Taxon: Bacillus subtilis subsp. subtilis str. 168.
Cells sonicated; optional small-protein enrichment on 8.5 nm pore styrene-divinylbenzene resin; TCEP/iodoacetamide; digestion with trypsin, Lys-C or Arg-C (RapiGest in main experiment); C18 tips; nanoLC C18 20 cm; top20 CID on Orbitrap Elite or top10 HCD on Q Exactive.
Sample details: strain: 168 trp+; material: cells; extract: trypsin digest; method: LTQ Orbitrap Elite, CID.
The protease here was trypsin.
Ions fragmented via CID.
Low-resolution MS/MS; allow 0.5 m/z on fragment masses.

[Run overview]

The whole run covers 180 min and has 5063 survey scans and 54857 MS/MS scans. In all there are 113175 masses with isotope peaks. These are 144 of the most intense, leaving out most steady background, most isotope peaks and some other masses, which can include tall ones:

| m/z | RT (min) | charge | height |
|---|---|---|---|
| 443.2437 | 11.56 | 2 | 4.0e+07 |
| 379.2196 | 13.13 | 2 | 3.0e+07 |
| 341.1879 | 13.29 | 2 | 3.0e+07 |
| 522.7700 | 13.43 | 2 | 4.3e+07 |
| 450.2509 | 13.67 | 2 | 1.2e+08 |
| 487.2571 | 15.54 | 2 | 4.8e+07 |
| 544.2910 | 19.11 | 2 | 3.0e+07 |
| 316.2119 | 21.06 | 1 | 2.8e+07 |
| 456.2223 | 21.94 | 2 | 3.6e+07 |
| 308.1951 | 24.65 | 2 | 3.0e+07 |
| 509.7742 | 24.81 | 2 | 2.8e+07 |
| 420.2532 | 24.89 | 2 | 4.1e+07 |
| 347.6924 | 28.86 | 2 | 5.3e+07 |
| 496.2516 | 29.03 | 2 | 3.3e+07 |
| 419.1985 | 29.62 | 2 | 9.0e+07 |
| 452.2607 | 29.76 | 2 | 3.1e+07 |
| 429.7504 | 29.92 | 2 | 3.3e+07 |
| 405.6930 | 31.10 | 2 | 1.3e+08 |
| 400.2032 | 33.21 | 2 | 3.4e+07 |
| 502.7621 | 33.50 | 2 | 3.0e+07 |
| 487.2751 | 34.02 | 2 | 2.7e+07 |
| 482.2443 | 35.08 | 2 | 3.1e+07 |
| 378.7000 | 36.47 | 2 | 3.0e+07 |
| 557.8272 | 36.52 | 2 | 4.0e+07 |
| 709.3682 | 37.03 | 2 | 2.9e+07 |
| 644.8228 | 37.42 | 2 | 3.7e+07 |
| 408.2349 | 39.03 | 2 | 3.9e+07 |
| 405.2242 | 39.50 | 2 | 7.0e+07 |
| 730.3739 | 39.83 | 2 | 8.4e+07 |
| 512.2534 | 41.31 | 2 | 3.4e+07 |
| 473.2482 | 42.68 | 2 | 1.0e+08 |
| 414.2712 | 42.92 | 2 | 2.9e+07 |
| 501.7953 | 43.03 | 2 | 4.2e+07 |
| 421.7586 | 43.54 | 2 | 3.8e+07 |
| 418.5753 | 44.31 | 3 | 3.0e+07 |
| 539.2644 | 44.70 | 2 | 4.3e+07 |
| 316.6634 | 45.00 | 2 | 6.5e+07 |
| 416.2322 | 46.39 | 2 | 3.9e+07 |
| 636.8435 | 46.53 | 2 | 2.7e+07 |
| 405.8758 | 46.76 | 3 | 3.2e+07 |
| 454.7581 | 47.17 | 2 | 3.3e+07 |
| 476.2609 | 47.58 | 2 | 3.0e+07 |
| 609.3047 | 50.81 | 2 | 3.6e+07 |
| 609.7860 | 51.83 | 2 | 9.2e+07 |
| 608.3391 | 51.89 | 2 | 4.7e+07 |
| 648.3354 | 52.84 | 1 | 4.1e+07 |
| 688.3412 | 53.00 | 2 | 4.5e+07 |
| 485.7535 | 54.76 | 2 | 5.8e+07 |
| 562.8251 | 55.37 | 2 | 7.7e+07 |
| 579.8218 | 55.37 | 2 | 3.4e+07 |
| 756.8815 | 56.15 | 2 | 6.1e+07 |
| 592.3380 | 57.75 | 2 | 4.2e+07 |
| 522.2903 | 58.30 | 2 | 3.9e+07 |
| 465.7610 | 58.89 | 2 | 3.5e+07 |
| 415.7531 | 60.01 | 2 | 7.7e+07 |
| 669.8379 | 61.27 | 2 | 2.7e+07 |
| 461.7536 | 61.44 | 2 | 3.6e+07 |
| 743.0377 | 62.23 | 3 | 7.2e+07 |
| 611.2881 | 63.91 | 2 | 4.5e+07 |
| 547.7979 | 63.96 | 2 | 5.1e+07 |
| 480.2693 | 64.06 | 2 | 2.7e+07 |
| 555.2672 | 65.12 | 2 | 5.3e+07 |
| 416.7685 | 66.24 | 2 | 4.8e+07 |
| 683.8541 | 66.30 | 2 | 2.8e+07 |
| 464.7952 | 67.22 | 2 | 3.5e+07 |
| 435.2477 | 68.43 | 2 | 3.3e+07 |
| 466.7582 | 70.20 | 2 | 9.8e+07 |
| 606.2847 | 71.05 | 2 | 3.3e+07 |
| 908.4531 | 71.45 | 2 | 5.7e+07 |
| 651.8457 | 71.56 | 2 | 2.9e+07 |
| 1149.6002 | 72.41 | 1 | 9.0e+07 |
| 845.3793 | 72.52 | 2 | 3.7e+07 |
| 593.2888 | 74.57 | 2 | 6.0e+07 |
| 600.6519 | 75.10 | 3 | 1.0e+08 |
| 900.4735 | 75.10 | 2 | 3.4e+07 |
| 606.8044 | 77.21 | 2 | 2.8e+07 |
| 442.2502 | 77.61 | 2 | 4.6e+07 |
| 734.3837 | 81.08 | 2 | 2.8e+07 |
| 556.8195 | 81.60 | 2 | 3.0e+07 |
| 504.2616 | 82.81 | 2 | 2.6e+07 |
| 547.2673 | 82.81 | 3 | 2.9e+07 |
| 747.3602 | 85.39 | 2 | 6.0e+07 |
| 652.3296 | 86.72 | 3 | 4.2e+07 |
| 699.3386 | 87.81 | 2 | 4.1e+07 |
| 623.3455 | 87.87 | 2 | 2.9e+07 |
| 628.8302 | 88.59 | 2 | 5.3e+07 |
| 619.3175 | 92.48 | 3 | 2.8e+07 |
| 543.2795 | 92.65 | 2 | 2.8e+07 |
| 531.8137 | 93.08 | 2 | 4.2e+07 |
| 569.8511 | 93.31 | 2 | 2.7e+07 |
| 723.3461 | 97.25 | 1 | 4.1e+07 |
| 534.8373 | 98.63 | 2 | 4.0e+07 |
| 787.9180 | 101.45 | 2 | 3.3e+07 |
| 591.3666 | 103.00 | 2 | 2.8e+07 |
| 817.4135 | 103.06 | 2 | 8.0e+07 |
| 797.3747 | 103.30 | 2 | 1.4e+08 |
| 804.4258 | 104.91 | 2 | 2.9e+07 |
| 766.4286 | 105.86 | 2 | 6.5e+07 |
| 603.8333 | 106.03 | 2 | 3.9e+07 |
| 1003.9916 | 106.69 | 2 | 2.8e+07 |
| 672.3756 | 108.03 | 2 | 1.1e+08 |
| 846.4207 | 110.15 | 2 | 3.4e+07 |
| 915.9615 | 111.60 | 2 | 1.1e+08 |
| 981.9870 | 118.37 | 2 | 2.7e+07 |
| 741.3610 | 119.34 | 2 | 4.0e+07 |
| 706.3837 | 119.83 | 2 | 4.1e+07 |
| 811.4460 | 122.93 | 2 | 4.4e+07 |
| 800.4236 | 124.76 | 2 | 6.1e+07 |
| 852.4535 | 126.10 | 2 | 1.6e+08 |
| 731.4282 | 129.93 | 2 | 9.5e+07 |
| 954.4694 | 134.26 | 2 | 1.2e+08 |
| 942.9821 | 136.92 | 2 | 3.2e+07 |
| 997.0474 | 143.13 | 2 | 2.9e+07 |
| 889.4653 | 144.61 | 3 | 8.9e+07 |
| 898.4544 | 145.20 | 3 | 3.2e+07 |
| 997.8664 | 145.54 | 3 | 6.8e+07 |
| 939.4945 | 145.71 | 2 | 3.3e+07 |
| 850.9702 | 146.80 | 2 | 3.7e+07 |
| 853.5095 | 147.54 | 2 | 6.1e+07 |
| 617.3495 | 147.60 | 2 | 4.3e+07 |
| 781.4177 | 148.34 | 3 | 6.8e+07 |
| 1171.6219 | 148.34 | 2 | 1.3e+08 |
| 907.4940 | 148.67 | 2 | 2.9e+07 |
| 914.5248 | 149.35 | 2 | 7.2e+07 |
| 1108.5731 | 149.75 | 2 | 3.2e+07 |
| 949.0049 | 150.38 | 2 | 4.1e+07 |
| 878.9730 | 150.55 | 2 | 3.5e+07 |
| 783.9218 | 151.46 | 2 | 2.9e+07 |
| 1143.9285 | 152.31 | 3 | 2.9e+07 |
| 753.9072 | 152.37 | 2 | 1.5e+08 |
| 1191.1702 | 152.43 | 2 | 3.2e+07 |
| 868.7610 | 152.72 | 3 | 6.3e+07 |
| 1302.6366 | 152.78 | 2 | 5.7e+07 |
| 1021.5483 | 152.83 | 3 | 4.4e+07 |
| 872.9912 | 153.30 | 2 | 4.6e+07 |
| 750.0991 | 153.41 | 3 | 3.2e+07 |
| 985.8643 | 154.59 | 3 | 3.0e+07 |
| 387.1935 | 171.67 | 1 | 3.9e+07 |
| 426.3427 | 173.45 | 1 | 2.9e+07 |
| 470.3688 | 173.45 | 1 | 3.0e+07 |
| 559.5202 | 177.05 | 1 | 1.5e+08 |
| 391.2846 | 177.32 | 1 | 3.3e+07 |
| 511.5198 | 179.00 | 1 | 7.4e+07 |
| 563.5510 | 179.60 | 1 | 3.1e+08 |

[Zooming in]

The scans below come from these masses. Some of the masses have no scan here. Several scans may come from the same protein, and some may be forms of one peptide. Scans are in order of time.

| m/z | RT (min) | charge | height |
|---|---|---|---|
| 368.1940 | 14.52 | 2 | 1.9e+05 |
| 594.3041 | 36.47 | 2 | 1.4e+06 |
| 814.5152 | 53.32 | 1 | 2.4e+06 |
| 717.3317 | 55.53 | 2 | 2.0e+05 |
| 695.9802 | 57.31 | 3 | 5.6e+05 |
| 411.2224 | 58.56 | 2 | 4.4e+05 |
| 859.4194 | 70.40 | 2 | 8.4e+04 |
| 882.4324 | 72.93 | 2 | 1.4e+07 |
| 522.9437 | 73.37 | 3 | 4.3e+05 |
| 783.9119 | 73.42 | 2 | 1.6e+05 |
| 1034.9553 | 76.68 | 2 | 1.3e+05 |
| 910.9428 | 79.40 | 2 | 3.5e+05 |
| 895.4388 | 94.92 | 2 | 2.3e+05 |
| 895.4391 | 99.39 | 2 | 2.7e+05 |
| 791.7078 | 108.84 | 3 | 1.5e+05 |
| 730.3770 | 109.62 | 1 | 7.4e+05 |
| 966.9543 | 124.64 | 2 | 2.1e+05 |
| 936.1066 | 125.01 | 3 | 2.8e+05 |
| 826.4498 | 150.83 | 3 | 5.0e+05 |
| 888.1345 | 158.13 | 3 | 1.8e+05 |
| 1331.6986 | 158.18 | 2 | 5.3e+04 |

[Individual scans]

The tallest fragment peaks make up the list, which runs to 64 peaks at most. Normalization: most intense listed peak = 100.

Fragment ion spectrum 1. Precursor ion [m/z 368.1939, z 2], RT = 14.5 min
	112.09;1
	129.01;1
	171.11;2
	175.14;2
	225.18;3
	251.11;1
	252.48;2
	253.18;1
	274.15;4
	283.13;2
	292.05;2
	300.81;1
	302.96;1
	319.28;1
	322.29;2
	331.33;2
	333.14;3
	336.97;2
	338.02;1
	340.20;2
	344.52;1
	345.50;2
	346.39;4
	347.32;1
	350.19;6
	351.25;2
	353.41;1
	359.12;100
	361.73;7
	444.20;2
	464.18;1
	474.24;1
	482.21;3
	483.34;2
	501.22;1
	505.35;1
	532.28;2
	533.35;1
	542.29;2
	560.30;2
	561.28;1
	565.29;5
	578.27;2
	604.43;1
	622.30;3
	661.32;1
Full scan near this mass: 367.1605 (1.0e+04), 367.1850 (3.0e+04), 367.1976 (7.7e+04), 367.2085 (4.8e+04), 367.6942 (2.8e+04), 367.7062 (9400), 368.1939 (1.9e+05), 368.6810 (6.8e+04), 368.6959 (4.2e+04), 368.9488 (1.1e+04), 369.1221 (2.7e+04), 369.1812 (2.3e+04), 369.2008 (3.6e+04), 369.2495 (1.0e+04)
Best match: IGTMASR
Certainty: 0.99
Protein: Probable acyl-CoA dehydrogenase (fadE, O32176)
Interpreted peaks:
* 274.15 = y(5)-H2O++
* 283.13 = y(5)++
* 333.14 = y(3)
* 359.12 = precursor-H2O++
* 565.29 = y(5)
* 622.30 = y(6)

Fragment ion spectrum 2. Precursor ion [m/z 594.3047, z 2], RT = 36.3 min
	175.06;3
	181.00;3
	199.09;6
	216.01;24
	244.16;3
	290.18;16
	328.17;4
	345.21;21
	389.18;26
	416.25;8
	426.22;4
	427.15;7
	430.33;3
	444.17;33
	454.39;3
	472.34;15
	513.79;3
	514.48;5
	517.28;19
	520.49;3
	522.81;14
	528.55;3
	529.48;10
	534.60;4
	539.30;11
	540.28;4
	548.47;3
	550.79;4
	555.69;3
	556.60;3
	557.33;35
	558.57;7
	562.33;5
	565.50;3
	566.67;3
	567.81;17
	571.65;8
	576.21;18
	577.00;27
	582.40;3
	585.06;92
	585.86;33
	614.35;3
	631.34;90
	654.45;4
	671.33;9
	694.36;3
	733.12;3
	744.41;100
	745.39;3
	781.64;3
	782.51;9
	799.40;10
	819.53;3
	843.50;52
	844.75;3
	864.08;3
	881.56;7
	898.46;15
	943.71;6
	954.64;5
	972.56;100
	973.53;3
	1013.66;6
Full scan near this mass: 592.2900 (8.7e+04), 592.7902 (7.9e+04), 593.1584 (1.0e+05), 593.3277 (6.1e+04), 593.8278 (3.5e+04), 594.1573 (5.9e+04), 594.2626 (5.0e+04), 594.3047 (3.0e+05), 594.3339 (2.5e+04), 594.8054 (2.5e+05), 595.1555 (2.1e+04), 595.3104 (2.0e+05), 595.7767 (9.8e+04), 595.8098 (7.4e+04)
Best match: SQEVLNQVDR
Certainty: 0.99
Protein: Protein YukE (yukE, C0SP85)
Interpreted peaks:
* 175.06 = y(1)
* 199.09 = b(2)-NH3
* 216.01 = b(2)
* 290.18 = y(2)
* 328.17 = b(3)-NH3
* 345.21 = b(3)
* 389.18 = y(3)
* 416.25 = a(4)
* 426.22 = b(4)-H2O
* 427.15 = b(4)-NH3
* 444.17 = b(4)
* 517.28 = y(4)
* 539.30 = b(5)-H2O
* 550.79 = y(9)++
* 557.33 = b(5)
* 585.06 = precursor-H2O++
* 614.35 = y(5)-NH3
* 631.34 = y(5)
* 671.33 = b(6)
* 744.41 = y(6)
* 745.39 = y(6) 13C
* 799.40 = b(7)
* 843.50 = y(7)
* 898.46 = b(8)
* 972.56 = y(8)
* 973.53 = y(8) 13C

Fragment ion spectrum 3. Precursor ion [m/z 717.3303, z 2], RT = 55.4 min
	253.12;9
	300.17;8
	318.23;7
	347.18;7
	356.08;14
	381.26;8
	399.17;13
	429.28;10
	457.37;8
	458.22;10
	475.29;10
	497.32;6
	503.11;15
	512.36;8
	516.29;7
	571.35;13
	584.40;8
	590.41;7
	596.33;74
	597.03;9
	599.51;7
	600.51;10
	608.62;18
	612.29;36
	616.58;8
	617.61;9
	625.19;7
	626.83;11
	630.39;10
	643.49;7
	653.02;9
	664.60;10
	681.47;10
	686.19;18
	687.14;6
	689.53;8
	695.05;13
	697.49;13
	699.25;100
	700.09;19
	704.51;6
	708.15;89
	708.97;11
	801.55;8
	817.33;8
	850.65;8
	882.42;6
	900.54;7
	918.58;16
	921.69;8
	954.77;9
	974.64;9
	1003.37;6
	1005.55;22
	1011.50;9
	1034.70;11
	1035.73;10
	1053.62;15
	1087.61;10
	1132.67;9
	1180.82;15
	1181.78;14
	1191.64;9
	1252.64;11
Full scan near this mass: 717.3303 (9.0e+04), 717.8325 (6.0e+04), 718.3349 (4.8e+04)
Best match: SAQAASTSSYVQAY
Certainty: 0.99
Protein: FMN reductase (NADPH) (nfrA1, P39605)
Interpreted peaks:
* 253.12 = y(2)
* 381.26 = y(3)
* 429.28 = b(5)
* 516.29 = b(6)
* 599.51 = b(7)-H2O
* 643.49 = y(5)
* 704.51 = b(8)
* 708.15 = precursor-H2O++
* 817.33 = y(7)
* 900.54 = y(8)-H2O
* 918.58 = y(8)
* 1005.55 = y(9)
* 1053.62 = b(11)
* 1252.64 = b(13)

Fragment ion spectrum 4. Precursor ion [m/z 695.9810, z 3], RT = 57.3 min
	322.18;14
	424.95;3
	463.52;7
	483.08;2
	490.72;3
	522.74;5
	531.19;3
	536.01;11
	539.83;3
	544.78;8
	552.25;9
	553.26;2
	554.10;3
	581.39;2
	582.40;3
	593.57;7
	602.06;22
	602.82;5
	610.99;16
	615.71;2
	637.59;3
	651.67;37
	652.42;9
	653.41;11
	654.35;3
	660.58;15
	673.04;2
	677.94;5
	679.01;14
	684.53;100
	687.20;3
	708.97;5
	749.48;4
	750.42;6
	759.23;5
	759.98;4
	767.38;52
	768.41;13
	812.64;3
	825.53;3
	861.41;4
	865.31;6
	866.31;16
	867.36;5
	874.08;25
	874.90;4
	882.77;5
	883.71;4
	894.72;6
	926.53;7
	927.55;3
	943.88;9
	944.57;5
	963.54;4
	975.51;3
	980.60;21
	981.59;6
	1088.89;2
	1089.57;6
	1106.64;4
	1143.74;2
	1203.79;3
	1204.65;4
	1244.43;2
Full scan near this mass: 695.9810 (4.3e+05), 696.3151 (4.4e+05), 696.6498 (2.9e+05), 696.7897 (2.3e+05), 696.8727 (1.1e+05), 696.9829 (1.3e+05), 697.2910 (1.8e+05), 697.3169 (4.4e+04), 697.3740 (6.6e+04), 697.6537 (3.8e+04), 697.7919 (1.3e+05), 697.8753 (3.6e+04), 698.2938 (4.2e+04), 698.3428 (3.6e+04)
Best match: QAVYHENTYNVNTDDFR
Certainty: 0.99
Protein: FMN reductase (NADPH) (nfrA1, P39605)
Interpreted peaks:
* 322.18 = y(2)
* 490.72 = y(8)++
* 544.78 = b(9)-H2O++
* 552.25 = y(4)
* 553.26 = y(4) 13C
* 581.39 = b(5)-H2O
* 582.40 = b(5)-NH3
* 602.06 = b(10)-H2O++
* 610.99 = b(10)++
* 651.67 = b(11)-H2O++
* 653.41 = y(5)
* 654.35 = y(5) 13C
* 660.58 = b(11)++
* 767.38 = y(6)
* 768.41 = y(6) 13C
* 866.31 = y(7)
* 867.36 = y(7) 13C
* 874.08 = b(15)-H2O++
* 943.88 = y(15)++
* 980.60 = y(8)
* 981.59 = y(8) 13C
* 1106.64 = b(9)
* 1143.74 = y(9)

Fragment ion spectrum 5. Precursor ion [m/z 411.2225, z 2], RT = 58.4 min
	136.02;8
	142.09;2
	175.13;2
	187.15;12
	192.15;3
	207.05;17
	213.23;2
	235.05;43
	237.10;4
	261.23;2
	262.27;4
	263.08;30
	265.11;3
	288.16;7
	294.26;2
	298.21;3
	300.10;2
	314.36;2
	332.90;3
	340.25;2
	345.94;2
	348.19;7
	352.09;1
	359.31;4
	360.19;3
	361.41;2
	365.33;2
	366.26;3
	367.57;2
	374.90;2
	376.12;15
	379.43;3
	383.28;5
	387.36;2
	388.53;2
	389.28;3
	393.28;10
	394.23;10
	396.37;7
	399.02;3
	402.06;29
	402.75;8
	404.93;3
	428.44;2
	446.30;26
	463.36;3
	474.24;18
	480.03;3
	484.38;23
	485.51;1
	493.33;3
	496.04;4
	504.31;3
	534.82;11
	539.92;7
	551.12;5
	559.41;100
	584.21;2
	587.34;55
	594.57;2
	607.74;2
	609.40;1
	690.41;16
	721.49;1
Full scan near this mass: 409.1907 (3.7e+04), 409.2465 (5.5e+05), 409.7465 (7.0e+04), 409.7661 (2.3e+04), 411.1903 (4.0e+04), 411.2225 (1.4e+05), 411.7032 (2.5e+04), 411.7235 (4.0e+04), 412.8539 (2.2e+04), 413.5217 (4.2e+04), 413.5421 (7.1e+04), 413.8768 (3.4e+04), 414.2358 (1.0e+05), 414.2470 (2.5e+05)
Best match: MMLSALR
Certainty: 0.99
Protein: Probable acyl-CoA dehydrogenase (fadE, O32176)
Interpreted peaks:
* 175.13 = y(1)
* 235.05 = a(2)
* 263.08 = b(2)
* 288.16 = y(2)
* 348.19 = a(3)
* 359.31 = y(3)
* 376.12 = b(3)
* 402.06 = precursor-H2O++
* 446.30 = y(4)
* 559.41 = y(5)
* 690.41 = y(6)

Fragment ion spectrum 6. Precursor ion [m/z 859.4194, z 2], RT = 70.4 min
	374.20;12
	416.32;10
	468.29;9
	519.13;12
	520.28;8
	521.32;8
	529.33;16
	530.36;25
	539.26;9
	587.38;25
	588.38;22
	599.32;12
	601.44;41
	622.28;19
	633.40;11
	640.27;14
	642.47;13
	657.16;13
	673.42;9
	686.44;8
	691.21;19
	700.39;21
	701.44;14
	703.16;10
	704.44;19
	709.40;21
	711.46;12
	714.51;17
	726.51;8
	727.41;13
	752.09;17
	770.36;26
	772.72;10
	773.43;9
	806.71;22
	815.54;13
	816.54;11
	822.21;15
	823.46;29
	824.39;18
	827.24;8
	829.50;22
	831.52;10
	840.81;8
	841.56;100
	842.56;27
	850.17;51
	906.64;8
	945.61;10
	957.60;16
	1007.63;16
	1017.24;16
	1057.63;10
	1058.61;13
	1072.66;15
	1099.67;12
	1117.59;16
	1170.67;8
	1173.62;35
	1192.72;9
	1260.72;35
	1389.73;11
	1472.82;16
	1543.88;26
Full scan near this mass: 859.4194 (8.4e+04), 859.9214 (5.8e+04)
Best match: NTLESTDQDIANQIR
Certainty: 0.99
Protein: Protein YukE (yukE, C0SP85)
Interpreted peaks:
* 416.32 = y(3)
* 530.36 = y(4)
* 587.38 = y(10)++
* 601.44 = y(5)
* 714.51 = y(6)
* 752.09 = y(13)++
* 829.50 = y(7)
* 850.17 = precursor-H2O++
* 957.60 = y(8)
* 1072.66 = y(9)
* 1117.59 = b(10)
* 1170.67 = b(11)-H2O
* 1173.62 = y(10)
* 1260.72 = y(11)
* 1389.73 = y(12)
* 1543.88 = b(14)

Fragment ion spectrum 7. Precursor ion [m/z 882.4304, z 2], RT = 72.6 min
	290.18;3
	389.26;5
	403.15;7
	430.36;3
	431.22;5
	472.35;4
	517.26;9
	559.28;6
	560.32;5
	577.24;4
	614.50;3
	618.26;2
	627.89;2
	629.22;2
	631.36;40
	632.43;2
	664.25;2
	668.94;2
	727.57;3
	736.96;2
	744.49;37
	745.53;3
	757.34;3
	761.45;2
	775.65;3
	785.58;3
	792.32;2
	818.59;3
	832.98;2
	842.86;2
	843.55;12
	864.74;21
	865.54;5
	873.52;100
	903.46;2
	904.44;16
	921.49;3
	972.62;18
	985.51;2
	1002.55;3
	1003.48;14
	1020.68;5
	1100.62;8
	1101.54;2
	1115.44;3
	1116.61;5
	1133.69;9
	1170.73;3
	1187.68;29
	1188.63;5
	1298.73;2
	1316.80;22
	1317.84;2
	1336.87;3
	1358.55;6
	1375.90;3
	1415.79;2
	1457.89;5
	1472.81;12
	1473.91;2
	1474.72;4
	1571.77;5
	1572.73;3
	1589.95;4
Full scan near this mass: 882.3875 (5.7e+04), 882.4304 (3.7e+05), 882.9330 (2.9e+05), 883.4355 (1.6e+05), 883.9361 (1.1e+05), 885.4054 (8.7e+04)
Compared with scan 2, the neutral mass is about 576.25 Da heavier. The peaks in common include that scan's y(2), y(3), y(4), y(5), y(6), y(7) and y(8). Shifted by that mass: scan 2's b(2) to 792.32 (b(7) here), b(3) to 921.49 (b(8) here), b(4) to 1020.68 (b(9) here), b(5) to 1133.69 (b(10) here), b(8) to 1474.72 (b(13) here).
Best match: QYGVESQEVLNQVDR
Certainty: 0.99
Protein: Protein YukE (yukE, C0SP85)
Interpreted peaks:
* 290.18 = y(2)
* 389.26 = y(3)
* 430.36 = b(4)-H2O
* 431.22 = b(4)-NH3
* 517.26 = y(4)
* 559.28 = b(5)-H2O
* 577.24 = b(5)
* 631.36 = y(5)
* 632.43 = y(5) 13C
* 736.96 = y(13)++
* 744.49 = y(6)
* 745.53 = y(6) 13C
* 792.32 = b(7)
* 818.59 = y(14)++
* 843.55 = y(7)
* 873.52 = precursor-H2O++
* 903.46 = b(8)-H2O
* 904.44 = b(8)-NH3
* 921.49 = b(8)
* 972.62 = y(8)
* 1002.55 = b(9)-H2O
* 1003.48 = b(9)-NH3
* 1020.68 = b(9)
* 1100.62 = y(9)
* 1101.54 = y(9) 13C
* 1116.61 = b(10)-NH3
* 1133.69 = b(10)
* 1170.73 = y(10)-NH3
* 1187.68 = y(10)
* 1188.63 = y(10) 13C
* 1298.73 = y(11)-H2O
* 1316.80 = y(11)
* 1317.84 = y(11) 13C
* 1415.79 = y(12)
* 1457.89 = b(13)-NH3
* 1472.81 = y(13)
* 1473.91 = y(13) 13C
* 1474.72 = b(13)
* 1571.77 = b(14)-H2O
* 1589.95 = b(14)

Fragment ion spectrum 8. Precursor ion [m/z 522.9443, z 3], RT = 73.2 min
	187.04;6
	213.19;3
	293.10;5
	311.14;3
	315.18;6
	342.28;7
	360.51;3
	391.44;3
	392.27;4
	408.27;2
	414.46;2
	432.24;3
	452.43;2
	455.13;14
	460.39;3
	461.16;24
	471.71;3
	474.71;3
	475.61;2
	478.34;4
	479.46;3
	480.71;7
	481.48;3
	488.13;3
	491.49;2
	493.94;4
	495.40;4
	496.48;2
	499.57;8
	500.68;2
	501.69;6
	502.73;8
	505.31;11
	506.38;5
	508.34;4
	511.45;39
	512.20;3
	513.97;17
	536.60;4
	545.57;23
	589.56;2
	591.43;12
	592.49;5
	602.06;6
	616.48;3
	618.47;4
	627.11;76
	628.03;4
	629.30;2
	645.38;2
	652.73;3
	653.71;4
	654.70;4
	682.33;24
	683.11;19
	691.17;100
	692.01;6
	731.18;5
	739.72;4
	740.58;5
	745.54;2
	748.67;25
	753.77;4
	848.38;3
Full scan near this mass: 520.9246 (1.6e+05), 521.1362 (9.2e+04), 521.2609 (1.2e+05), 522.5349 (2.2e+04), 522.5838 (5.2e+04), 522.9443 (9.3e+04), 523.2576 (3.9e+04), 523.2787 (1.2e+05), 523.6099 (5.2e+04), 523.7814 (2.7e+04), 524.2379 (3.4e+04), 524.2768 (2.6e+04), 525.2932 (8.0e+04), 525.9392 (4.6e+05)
Best match: ADQYEQLKPSFIK
Certainty: 0.99
Protein: Protein YukE (yukE, C0SP85)
Interpreted peaks:
* 187.04 = b(2)
* 315.18 = b(3)
* 455.13 = y(11)-H2O+++
* 461.16 = b(4)-NH3 or y(11)+++
* 478.34 = b(4)
* 499.57 = y(12)+++
* 545.57 = y(9)++
* 591.43 = y(5)
* 592.49 = y(5) 13C
* 627.11 = y(10)++
* 682.33 = y(11)-H2O++ or y(11)-NH3++
* 691.17 = y(11)++
* 748.67 = y(12)++
* 848.38 = b(7)

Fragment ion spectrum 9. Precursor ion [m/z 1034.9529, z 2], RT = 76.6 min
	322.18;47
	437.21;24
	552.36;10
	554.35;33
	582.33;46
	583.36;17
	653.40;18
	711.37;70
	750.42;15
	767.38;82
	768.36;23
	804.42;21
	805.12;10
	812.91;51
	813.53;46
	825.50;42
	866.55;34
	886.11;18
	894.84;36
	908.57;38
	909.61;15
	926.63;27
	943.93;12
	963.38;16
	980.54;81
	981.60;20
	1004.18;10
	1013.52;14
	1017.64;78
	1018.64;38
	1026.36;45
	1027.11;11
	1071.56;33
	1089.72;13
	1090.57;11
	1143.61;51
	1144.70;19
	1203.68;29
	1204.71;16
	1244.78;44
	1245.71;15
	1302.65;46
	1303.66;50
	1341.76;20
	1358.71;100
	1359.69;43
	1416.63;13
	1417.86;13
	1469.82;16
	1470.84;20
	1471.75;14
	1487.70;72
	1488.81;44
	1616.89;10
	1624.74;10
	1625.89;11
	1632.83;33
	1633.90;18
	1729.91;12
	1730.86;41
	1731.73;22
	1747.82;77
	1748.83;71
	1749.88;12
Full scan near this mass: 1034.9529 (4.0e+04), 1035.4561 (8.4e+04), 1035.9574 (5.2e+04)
Compared with scan 4, this peptide measures about 17.03 Da lighter. Recurring here: that scan's y(2), y(4), y(5), y(6), y(7), y(8), y(9) and y(15)++.
Best match: [-17.0265]-QAVYHENTYNVNTDDFR
Certainty: 0.99
Protein: FMN reductase (NADPH) (nfrA1, P39605)
Interpreted peaks:
* 322.18 = y(2)
* 437.21 = y(3)
* 552.36 = y(4)
* 554.35 = a(5)
* 582.33 = b(5)
* 583.36 = b(5) 13C
* 653.40 = y(5)
* 711.37 = b(6)
* 750.42 = y(6)-NH3
* 767.38 = y(6)
* 768.36 = y(6) 13C
* 812.91 = y(13)++
* 825.50 = b(7)
* 866.55 = y(7)
* 894.84 = y(14)++
* 926.63 = b(8)
* 943.93 = y(15)++
* 980.54 = y(8)
* 981.60 = y(8) 13C
* 1026.36 = precursor-H2O++
* 1071.56 = b(9)-H2O
* 1143.61 = y(9)
* 1144.70 = y(9) 13C
* 1203.68 = b(10)
* 1204.71 = b(10) 13C
* 1244.78 = y(10)
* 1245.71 = y(10) 13C
* 1302.65 = b(11)
* 1341.76 = y(11)-NH3
* 1358.71 = y(11)
* 1359.69 = y(11) 13C
* 1416.63 = b(12)
* 1469.82 = y(12)-H2O
* 1487.70 = y(12)
* 1488.81 = y(12) 13C
* 1624.74 = y(13)
* 1625.89 = y(13) 13C
* 1632.83 = b(14)
* 1633.90 = b(14) 13C
* 1747.82 = b(15)
* 1748.83 = b(15) 13C

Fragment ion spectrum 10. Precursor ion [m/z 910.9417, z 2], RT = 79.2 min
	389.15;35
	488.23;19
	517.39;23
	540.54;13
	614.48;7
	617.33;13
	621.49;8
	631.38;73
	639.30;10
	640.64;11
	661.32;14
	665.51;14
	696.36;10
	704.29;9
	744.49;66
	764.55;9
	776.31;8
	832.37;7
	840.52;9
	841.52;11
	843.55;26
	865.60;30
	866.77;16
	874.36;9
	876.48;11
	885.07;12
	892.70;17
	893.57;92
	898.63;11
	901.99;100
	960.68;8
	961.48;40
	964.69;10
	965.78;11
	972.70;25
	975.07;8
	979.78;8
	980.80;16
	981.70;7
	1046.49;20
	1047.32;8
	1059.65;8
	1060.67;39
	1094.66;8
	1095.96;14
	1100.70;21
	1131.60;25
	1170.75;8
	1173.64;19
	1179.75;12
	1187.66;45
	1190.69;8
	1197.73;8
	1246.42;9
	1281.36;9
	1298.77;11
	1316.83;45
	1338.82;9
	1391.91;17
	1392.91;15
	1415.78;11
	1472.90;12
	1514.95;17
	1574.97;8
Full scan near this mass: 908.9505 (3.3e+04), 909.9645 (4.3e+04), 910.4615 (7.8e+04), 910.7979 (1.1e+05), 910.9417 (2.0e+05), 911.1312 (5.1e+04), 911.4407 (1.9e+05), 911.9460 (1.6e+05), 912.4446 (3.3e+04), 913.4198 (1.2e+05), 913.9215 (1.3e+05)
Best match: unknown

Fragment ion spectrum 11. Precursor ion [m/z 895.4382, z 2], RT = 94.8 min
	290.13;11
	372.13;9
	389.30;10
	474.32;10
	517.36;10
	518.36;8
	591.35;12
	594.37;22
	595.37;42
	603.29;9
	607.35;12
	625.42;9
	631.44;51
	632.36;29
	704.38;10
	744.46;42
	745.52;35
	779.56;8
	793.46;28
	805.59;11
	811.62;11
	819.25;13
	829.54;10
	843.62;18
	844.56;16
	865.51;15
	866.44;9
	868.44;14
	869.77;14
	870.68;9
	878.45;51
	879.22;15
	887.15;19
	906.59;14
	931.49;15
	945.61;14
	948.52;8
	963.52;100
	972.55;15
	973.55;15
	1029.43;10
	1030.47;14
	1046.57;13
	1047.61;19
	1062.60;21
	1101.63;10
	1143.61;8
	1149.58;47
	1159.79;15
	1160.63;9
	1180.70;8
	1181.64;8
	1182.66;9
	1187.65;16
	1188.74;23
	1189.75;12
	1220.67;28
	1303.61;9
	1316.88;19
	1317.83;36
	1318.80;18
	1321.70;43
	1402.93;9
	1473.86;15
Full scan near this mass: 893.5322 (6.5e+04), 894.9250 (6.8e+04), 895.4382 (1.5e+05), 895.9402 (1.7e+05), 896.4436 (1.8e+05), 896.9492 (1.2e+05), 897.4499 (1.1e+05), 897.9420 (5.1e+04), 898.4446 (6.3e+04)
Against scan 7, the neutral mass is about 26.02 Da heavier. Shared peaks include scan 7's y(3), y(4), y(5), y(6), y(7), y(8), y(10) and y(11). Moved by the same mass: that scan's b(5) to 603.29, b(9) to 1046.57, b(10) to 1159.79.
Best match: [+26.0157]-QYGVESQEVLNQVDR
Certainty: 0.85
Protein: Protein YukE (yukE, C0SP85)
Interpreted peaks:
* 290.13 = y(2) or a(2)
* 389.30 = y(3)
* 474.32 = b(4)
* 517.36 = y(4)
* 594.37 = y(10)++
* 603.29 = b(5)
* 631.44 = y(5)
* 744.46 = y(6)
* 843.62 = y(7)
* 972.55 = y(8)
* 1046.57 = b(9)
* 1159.79 = b(10)
* 1160.63 = b(10) 13C
* 1187.65 = y(10)
* 1316.88 = y(11)

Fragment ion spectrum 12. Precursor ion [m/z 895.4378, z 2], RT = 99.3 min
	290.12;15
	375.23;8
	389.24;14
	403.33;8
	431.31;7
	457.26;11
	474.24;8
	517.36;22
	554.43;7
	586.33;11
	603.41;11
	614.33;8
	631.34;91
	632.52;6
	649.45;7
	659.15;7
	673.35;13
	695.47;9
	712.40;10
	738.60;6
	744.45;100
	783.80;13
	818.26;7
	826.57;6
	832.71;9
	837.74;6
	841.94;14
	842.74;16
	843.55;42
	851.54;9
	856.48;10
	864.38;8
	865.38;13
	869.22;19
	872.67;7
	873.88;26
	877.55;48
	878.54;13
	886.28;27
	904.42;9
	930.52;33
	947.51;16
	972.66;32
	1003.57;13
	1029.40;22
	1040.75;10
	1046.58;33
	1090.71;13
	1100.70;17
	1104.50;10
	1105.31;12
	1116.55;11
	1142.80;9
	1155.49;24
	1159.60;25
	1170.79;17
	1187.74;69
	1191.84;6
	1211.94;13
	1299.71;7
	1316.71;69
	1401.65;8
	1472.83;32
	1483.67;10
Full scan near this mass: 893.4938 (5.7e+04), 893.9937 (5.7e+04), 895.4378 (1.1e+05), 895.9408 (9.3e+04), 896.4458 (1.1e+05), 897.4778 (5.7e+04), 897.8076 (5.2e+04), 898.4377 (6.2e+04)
The same precursor as scan 11, but 4 min later. Shared peaks include scan 11's y(3), y(4), y(5), y(6), y(7), y(8), y(10) and y(11).
Best match: [+26.0157]-QYGVESQEVLNQVDR
Certainty: 0.70
Protein: Protein YukE (yukE, C0SP85), if the peptide is right
Interpreted peaks:
* 290.12 = y(2) or a(2)
* 375.23 = b(3)
* 389.24 = y(3)
* 457.26 = b(4)-NH3
* 474.24 = b(4)
* 517.36 = y(4)
* 586.33 = b(5)-NH3
* 603.41 = b(5)
* 614.33 = y(5)-NH3
* 631.34 = y(5)
* 632.52 = y(5) 13C
* 659.15 = y(11)++
* 673.35 = b(6)-NH3
* 744.45 = y(6)
* 826.57 = y(7)-NH3
* 843.55 = y(7)
* 947.51 = b(8)
* 972.66 = y(8)
* 1046.58 = b(9)
* 1100.70 = y(9)
* 1159.60 = b(10)
* 1187.74 = y(10)
* 1299.71 = y(11)-NH3
* 1316.71 = y(11)
* 1401.65 = b(12)
* 1472.83 = y(13)

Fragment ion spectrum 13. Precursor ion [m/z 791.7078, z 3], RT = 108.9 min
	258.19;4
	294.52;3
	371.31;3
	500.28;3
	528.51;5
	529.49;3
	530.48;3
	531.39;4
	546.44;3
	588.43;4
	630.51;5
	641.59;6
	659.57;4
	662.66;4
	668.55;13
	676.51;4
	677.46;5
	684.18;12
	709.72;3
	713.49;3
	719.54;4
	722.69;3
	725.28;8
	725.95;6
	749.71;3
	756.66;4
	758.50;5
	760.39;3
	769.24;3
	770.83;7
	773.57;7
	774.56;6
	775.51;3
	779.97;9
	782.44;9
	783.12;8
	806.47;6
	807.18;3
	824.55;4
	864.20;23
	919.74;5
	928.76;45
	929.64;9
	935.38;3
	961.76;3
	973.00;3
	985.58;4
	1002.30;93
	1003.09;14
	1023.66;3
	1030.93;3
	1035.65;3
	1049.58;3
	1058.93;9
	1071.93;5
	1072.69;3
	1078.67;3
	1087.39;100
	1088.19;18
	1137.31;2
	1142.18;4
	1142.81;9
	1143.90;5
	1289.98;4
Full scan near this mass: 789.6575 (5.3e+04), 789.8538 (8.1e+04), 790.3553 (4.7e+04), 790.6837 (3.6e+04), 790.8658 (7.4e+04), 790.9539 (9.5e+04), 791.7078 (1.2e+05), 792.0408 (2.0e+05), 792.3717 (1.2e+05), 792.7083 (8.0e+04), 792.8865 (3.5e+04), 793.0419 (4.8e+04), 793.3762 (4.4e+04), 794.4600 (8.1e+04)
Best match: TVGLFEDNMSQFTAEDLKDGR
Certainty: 0.95
Protein: Probable acyl-CoA dehydrogenase (fadE, O32176)
Interpreted peaks:
* 258.19 = b(3)
* 371.31 = b(4)
* 588.43 = y(5)
* 668.55 = y(17)+++
* 684.18 = y(12)++
* 725.28 = y(19)+++
* 806.47 = y(14)++
* 864.20 = y(15)++
* 928.76 = y(16)++
* 1002.30 = y(17)++
* 1058.93 = y(18)++
* 1087.39 = y(19)++

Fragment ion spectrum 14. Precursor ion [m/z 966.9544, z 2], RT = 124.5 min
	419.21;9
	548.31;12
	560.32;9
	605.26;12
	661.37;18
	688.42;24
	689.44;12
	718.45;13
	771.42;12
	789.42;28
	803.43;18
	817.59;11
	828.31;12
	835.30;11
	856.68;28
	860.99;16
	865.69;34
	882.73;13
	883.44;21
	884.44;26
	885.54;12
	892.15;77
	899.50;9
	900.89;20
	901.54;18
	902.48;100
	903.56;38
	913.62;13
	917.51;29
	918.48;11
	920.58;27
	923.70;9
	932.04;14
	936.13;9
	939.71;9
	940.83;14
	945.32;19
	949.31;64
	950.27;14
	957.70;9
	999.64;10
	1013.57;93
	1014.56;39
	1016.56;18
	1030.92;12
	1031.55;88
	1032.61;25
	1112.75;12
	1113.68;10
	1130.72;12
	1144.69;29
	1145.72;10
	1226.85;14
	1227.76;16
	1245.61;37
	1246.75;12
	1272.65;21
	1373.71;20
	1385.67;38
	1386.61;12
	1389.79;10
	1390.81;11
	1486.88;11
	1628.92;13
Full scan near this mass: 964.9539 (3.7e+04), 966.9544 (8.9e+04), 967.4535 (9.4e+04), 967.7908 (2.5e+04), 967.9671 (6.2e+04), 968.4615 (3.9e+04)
Best match: MSDLLQDVNQQLDQTAN
Certainty: 0.99
Protein: Protein YukE (yukE, C0SP85)
Interpreted peaks:
* 419.21 = a(4)
* 548.31 = y(5)
* 560.32 = b(5)
* 661.37 = y(6)
* 688.42 = b(6)
* 689.44 = b(6) 13C
* 771.42 = y(7)-H2O
* 789.42 = y(7)
* 803.43 = b(7)
* 884.44 = b(8)-H2O
* 885.54 = b(8)-H2O 13C
* 899.50 = y(8)-H2O
* 902.48 = b(8)
* 903.56 = b(8) 13C
* 917.51 = y(8)
* 918.48 = y(8) 13C
* 1016.56 = b(9)
* 1031.55 = y(9)
* 1032.61 = y(9) 13C
* 1130.72 = y(10)
* 1144.69 = b(10)
* 1145.72 = b(10) 13C
* 1245.61 = y(11)
* 1246.75 = y(11) 13C
* 1272.65 = b(11)
* 1373.71 = y(12)
* 1385.67 = b(12)
* 1386.61 = b(12) 13C
* 1486.88 = y(13)
* 1628.92 = b(14)

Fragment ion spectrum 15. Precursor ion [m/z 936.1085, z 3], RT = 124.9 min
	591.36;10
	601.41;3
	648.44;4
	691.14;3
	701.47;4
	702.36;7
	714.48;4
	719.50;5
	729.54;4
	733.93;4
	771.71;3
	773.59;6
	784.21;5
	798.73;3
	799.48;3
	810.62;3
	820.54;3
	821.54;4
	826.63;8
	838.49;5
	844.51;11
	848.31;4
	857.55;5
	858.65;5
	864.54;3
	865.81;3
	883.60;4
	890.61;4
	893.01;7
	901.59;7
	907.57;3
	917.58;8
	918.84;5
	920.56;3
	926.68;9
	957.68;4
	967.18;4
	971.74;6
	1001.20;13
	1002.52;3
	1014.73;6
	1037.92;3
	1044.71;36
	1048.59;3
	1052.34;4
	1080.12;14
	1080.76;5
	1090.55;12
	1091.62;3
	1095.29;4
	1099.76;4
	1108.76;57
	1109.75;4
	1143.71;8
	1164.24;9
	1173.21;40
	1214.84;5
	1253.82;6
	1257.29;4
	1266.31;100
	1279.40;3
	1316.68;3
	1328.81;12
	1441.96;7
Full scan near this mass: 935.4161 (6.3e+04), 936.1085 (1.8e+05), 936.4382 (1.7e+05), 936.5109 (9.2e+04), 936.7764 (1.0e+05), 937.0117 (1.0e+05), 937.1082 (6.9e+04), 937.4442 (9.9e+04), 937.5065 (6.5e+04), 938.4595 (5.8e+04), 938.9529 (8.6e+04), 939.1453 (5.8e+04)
Best match: [+57.0215]-SMWEGASSEAFADQYEQLKPSFIK
Certainty: 0.35
Protein: Protein YukE (yukE, C0SP85), if the peptide is right
Interpreted peaks:
* 591.36 = y(5)
* 719.50 = y(6)
* 844.51 = y(22)+++
* 857.55 = y(14)++
* 893.01 = y(15)++
* 957.68 = y(16)++
* 1001.20 = y(17)++
* 1044.71 = y(18)++ or b(18)++
* 1080.12 = y(19)++
* 1108.76 = y(20)++ or b(19)++
* 1164.24 = y(21)-H2O++
* 1173.21 = y(21)++
* 1266.31 = y(22)++

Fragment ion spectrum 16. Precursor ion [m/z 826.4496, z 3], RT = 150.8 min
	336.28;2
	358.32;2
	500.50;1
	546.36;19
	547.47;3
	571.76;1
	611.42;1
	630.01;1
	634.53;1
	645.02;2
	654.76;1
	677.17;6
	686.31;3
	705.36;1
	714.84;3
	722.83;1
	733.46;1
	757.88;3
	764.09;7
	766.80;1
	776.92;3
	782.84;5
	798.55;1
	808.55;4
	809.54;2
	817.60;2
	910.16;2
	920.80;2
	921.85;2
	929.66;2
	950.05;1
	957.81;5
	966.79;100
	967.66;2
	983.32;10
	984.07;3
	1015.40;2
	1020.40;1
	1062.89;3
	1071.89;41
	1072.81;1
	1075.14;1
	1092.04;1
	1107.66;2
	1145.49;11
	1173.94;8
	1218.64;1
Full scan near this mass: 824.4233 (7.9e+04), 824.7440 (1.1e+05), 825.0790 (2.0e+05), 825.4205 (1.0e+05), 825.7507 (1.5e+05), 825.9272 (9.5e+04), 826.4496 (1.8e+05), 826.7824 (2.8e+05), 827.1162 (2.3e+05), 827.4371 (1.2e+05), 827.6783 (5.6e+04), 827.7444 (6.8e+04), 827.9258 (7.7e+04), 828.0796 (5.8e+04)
Best match: NELDKVTEVLQTPDHVLPLFGL
Certainty: 0.90
Protein: FMN reductase (NADPH) (nfrA1, P39605)
Interpreted peaks:
* 336.28 = y(3)
* 546.36 = y(5)
* 547.47 = y(5) 13C
* 645.02 = b(17)+++
* 686.31 = b(12)++
* 714.84 = b(19)+++
* 764.09 = b(20)+++
* 966.79 = b(17)++
* 1071.89 = b(19)++
* 1145.49 = b(20)++
* 1173.94 = b(21)++

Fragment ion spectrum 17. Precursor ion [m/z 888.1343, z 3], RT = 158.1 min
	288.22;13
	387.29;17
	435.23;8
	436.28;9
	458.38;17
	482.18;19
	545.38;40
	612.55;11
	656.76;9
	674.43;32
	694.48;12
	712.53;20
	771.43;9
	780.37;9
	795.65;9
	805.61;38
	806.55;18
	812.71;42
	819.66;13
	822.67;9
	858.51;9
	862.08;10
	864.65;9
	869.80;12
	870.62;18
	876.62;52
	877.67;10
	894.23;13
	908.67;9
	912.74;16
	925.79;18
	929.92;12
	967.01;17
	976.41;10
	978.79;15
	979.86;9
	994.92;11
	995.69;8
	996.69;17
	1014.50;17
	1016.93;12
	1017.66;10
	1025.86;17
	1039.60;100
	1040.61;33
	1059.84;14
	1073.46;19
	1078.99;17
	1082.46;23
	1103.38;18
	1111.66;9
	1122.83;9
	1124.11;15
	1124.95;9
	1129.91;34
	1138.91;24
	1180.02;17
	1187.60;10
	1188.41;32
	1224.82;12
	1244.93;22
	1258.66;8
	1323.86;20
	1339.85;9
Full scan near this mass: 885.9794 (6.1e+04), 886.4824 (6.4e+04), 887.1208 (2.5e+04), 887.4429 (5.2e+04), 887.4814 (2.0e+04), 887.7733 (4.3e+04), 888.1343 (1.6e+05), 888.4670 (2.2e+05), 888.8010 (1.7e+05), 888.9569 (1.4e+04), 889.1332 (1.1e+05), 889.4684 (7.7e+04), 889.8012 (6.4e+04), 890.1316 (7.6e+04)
Best match: EQEILVNVADIVSNVYAMESAVLR
Certainty: 0.99
Protein: Probable acyl-CoA dehydrogenase (fadE, O32176)
Interpreted peaks:
* 288.22 = y(2)
* 387.29 = b(3) or y(3)
* 458.38 = y(4)
* 545.38 = y(5)
* 674.43 = y(6)
* 694.48 = b(6)-H2O
* 712.53 = b(6)
* 805.61 = y(7)
* 806.55 = y(7) 13C
* 812.71 = b(15)++
* 858.51 = y(8)-H2O
* 869.80 = y(16)++
* 876.62 = y(8)
* 877.67 = y(8) 13C
* 894.23 = b(16)++
* 908.67 = b(8)-NH3
* 925.79 = b(8)
* 929.92 = b(17)++
* 976.41 = y(18)++
* 996.69 = b(9)
* 1025.86 = y(19)++
* 1039.60 = y(9)
* 1040.61 = y(9) 13C
* 1059.84 = b(19)++
* 1082.46 = y(20)++
* 1103.38 = b(20)++
* 1111.66 = b(10)
* 1129.91 = b(21)-H2O++ or y(21)-H2O++
* 1188.41 = b(22)++
* 1224.82 = b(11)
* 1244.93 = b(23)++
* 1323.86 = b(12)
* 1339.85 = y(12)

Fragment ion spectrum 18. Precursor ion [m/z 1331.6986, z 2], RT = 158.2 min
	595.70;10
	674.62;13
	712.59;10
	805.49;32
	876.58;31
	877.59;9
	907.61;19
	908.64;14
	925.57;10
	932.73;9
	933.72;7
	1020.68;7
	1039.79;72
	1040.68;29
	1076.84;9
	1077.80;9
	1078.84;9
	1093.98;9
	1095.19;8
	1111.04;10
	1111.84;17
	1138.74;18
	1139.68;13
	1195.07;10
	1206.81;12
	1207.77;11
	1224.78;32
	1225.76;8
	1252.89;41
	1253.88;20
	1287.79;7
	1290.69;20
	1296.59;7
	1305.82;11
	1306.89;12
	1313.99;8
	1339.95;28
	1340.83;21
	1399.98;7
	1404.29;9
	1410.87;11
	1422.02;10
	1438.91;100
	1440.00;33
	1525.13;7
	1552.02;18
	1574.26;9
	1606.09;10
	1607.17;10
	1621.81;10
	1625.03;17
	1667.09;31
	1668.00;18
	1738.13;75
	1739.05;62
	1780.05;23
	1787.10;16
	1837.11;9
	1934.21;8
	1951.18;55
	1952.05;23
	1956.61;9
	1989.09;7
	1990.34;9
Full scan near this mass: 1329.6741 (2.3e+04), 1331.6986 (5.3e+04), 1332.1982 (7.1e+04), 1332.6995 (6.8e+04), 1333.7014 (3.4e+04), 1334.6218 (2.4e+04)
Same neutral mass as scan 17, at another charge and at about the same time. Recurring here: that scan's b(8), b(10), b(11), y(6), y(7), y(8), y(9) and y(12).
Best match: EQEILVNVADIVSNVYAMESAVLR
Certainty: 0.90
Protein: Probable acyl-CoA dehydrogenase (fadE, O32176)
Interpreted peaks:
* 674.62 = y(6)
* 712.59 = b(6)
* 805.49 = y(7)
* 876.58 = y(8)
* 877.59 = y(8) 13C
* 907.61 = b(8)-H2O
* 925.57 = b(8)
* 1039.79 = y(9)
* 1040.68 = y(9) 13C
* 1111.84 = b(10)
* 1138.74 = y(10)
* 1139.68 = y(10) 13C
* 1206.81 = b(11)-H2O
* 1224.78 = b(11)
* 1225.76 = b(11) 13C
* 1252.89 = y(11)
* 1253.88 = y(11) 13C
* 1305.82 = b(12)-H2O
* 1306.89 = b(12)-NH3
* 1339.95 = y(12)
* 1340.83 = y(12) 13C
* 1410.87 = b(13)
* 1438.91 = y(13)
* 1440.00 = y(13) 13C
* 1525.13 = b(14)
* 1552.02 = y(14)
* 1606.09 = b(15)-H2O
* 1607.17 = b(15)-H2O 13C
* 1667.09 = y(15)
* 1668.00 = y(15) 13C
* 1738.13 = y(16)
* 1739.05 = y(16) 13C
* 1787.10 = b(16)
* 1837.11 = y(17)
* 1934.21 = y(18)-NH3
* 1951.18 = y(18)
* 1952.05 = y(18) 13C
* 1989.09 = b(18)

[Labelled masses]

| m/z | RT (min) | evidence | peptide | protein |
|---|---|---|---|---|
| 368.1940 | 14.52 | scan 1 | IGTMASR | fadE |
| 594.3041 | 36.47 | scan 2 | SQEVLNQVDR | yukE |
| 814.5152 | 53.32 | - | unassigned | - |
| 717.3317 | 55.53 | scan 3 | SAQAASTSSYVQAY | nfrA1 |
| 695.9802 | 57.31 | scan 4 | QAVYHENTYNVNTDDFR | nfrA1 |
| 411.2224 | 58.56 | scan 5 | MMLSALR | fadE |
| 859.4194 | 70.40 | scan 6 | NTLESTDQDIANQIR | yukE |
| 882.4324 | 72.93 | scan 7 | QYGVESQEVLNQVDR | yukE |
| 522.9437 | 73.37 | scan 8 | ADQYEQLKPSFIK | yukE |
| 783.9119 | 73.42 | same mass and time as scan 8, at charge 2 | ADQYEQLKPSFIK | yukE |
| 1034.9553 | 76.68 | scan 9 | [-17.0265]-QAVYHENTYNVNTDDFR | nfrA1 |
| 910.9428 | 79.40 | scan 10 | unassigned | - |
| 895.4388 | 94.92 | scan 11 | [+26.0157]-QYGVESQEVLNQVDR | yukE |
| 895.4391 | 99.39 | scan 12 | [+26.0157]-QYGVESQEVLNQVDR (uncertain) | yukE, if the peptide is right |
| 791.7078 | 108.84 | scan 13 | TVGLFEDNMSQFTAEDLKDGR | fadE |
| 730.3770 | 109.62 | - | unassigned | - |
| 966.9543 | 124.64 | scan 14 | MSDLLQDVNQQLDQTAN | yukE |
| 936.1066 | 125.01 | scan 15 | [+57.0215]-SMWEGASSEAFADQYEQLKPSFIK (only a guess) | yukE, if the peptide is right |
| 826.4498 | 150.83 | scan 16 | NELDKVTEVLQTPDHVLPLFGL | nfrA1 |
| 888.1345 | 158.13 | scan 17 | EQEILVNVADIVSNVYAMESAVLR | fadE |
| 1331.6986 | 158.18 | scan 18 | EQEILVNVADIVSNVYAMESAVLR | fadE |

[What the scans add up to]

- Scans 1, 5, 13, 17 and 18: 4 peptides of Probable acyl-CoA dehydrogenase (fadE, O32176). These scans cover residues 308-314, 325-345, 486-509 and 559-565 of its 594 residues.
- Scans 2, 6, 7, 8, 11 and 14: 5 peptides of Protein YukE (yukE, C0SP85). These scans cover residues 18-32 and 53-96 of its 97 residues. Scans 12 and 15 may belong here too.
- Scans 3, 4, 9 and 16: 3 peptides of FMN reductase (NADPH) (nfrA1, P39605). These scans cover residues 33-46, 140-161 and 179-195 of its 249 residues.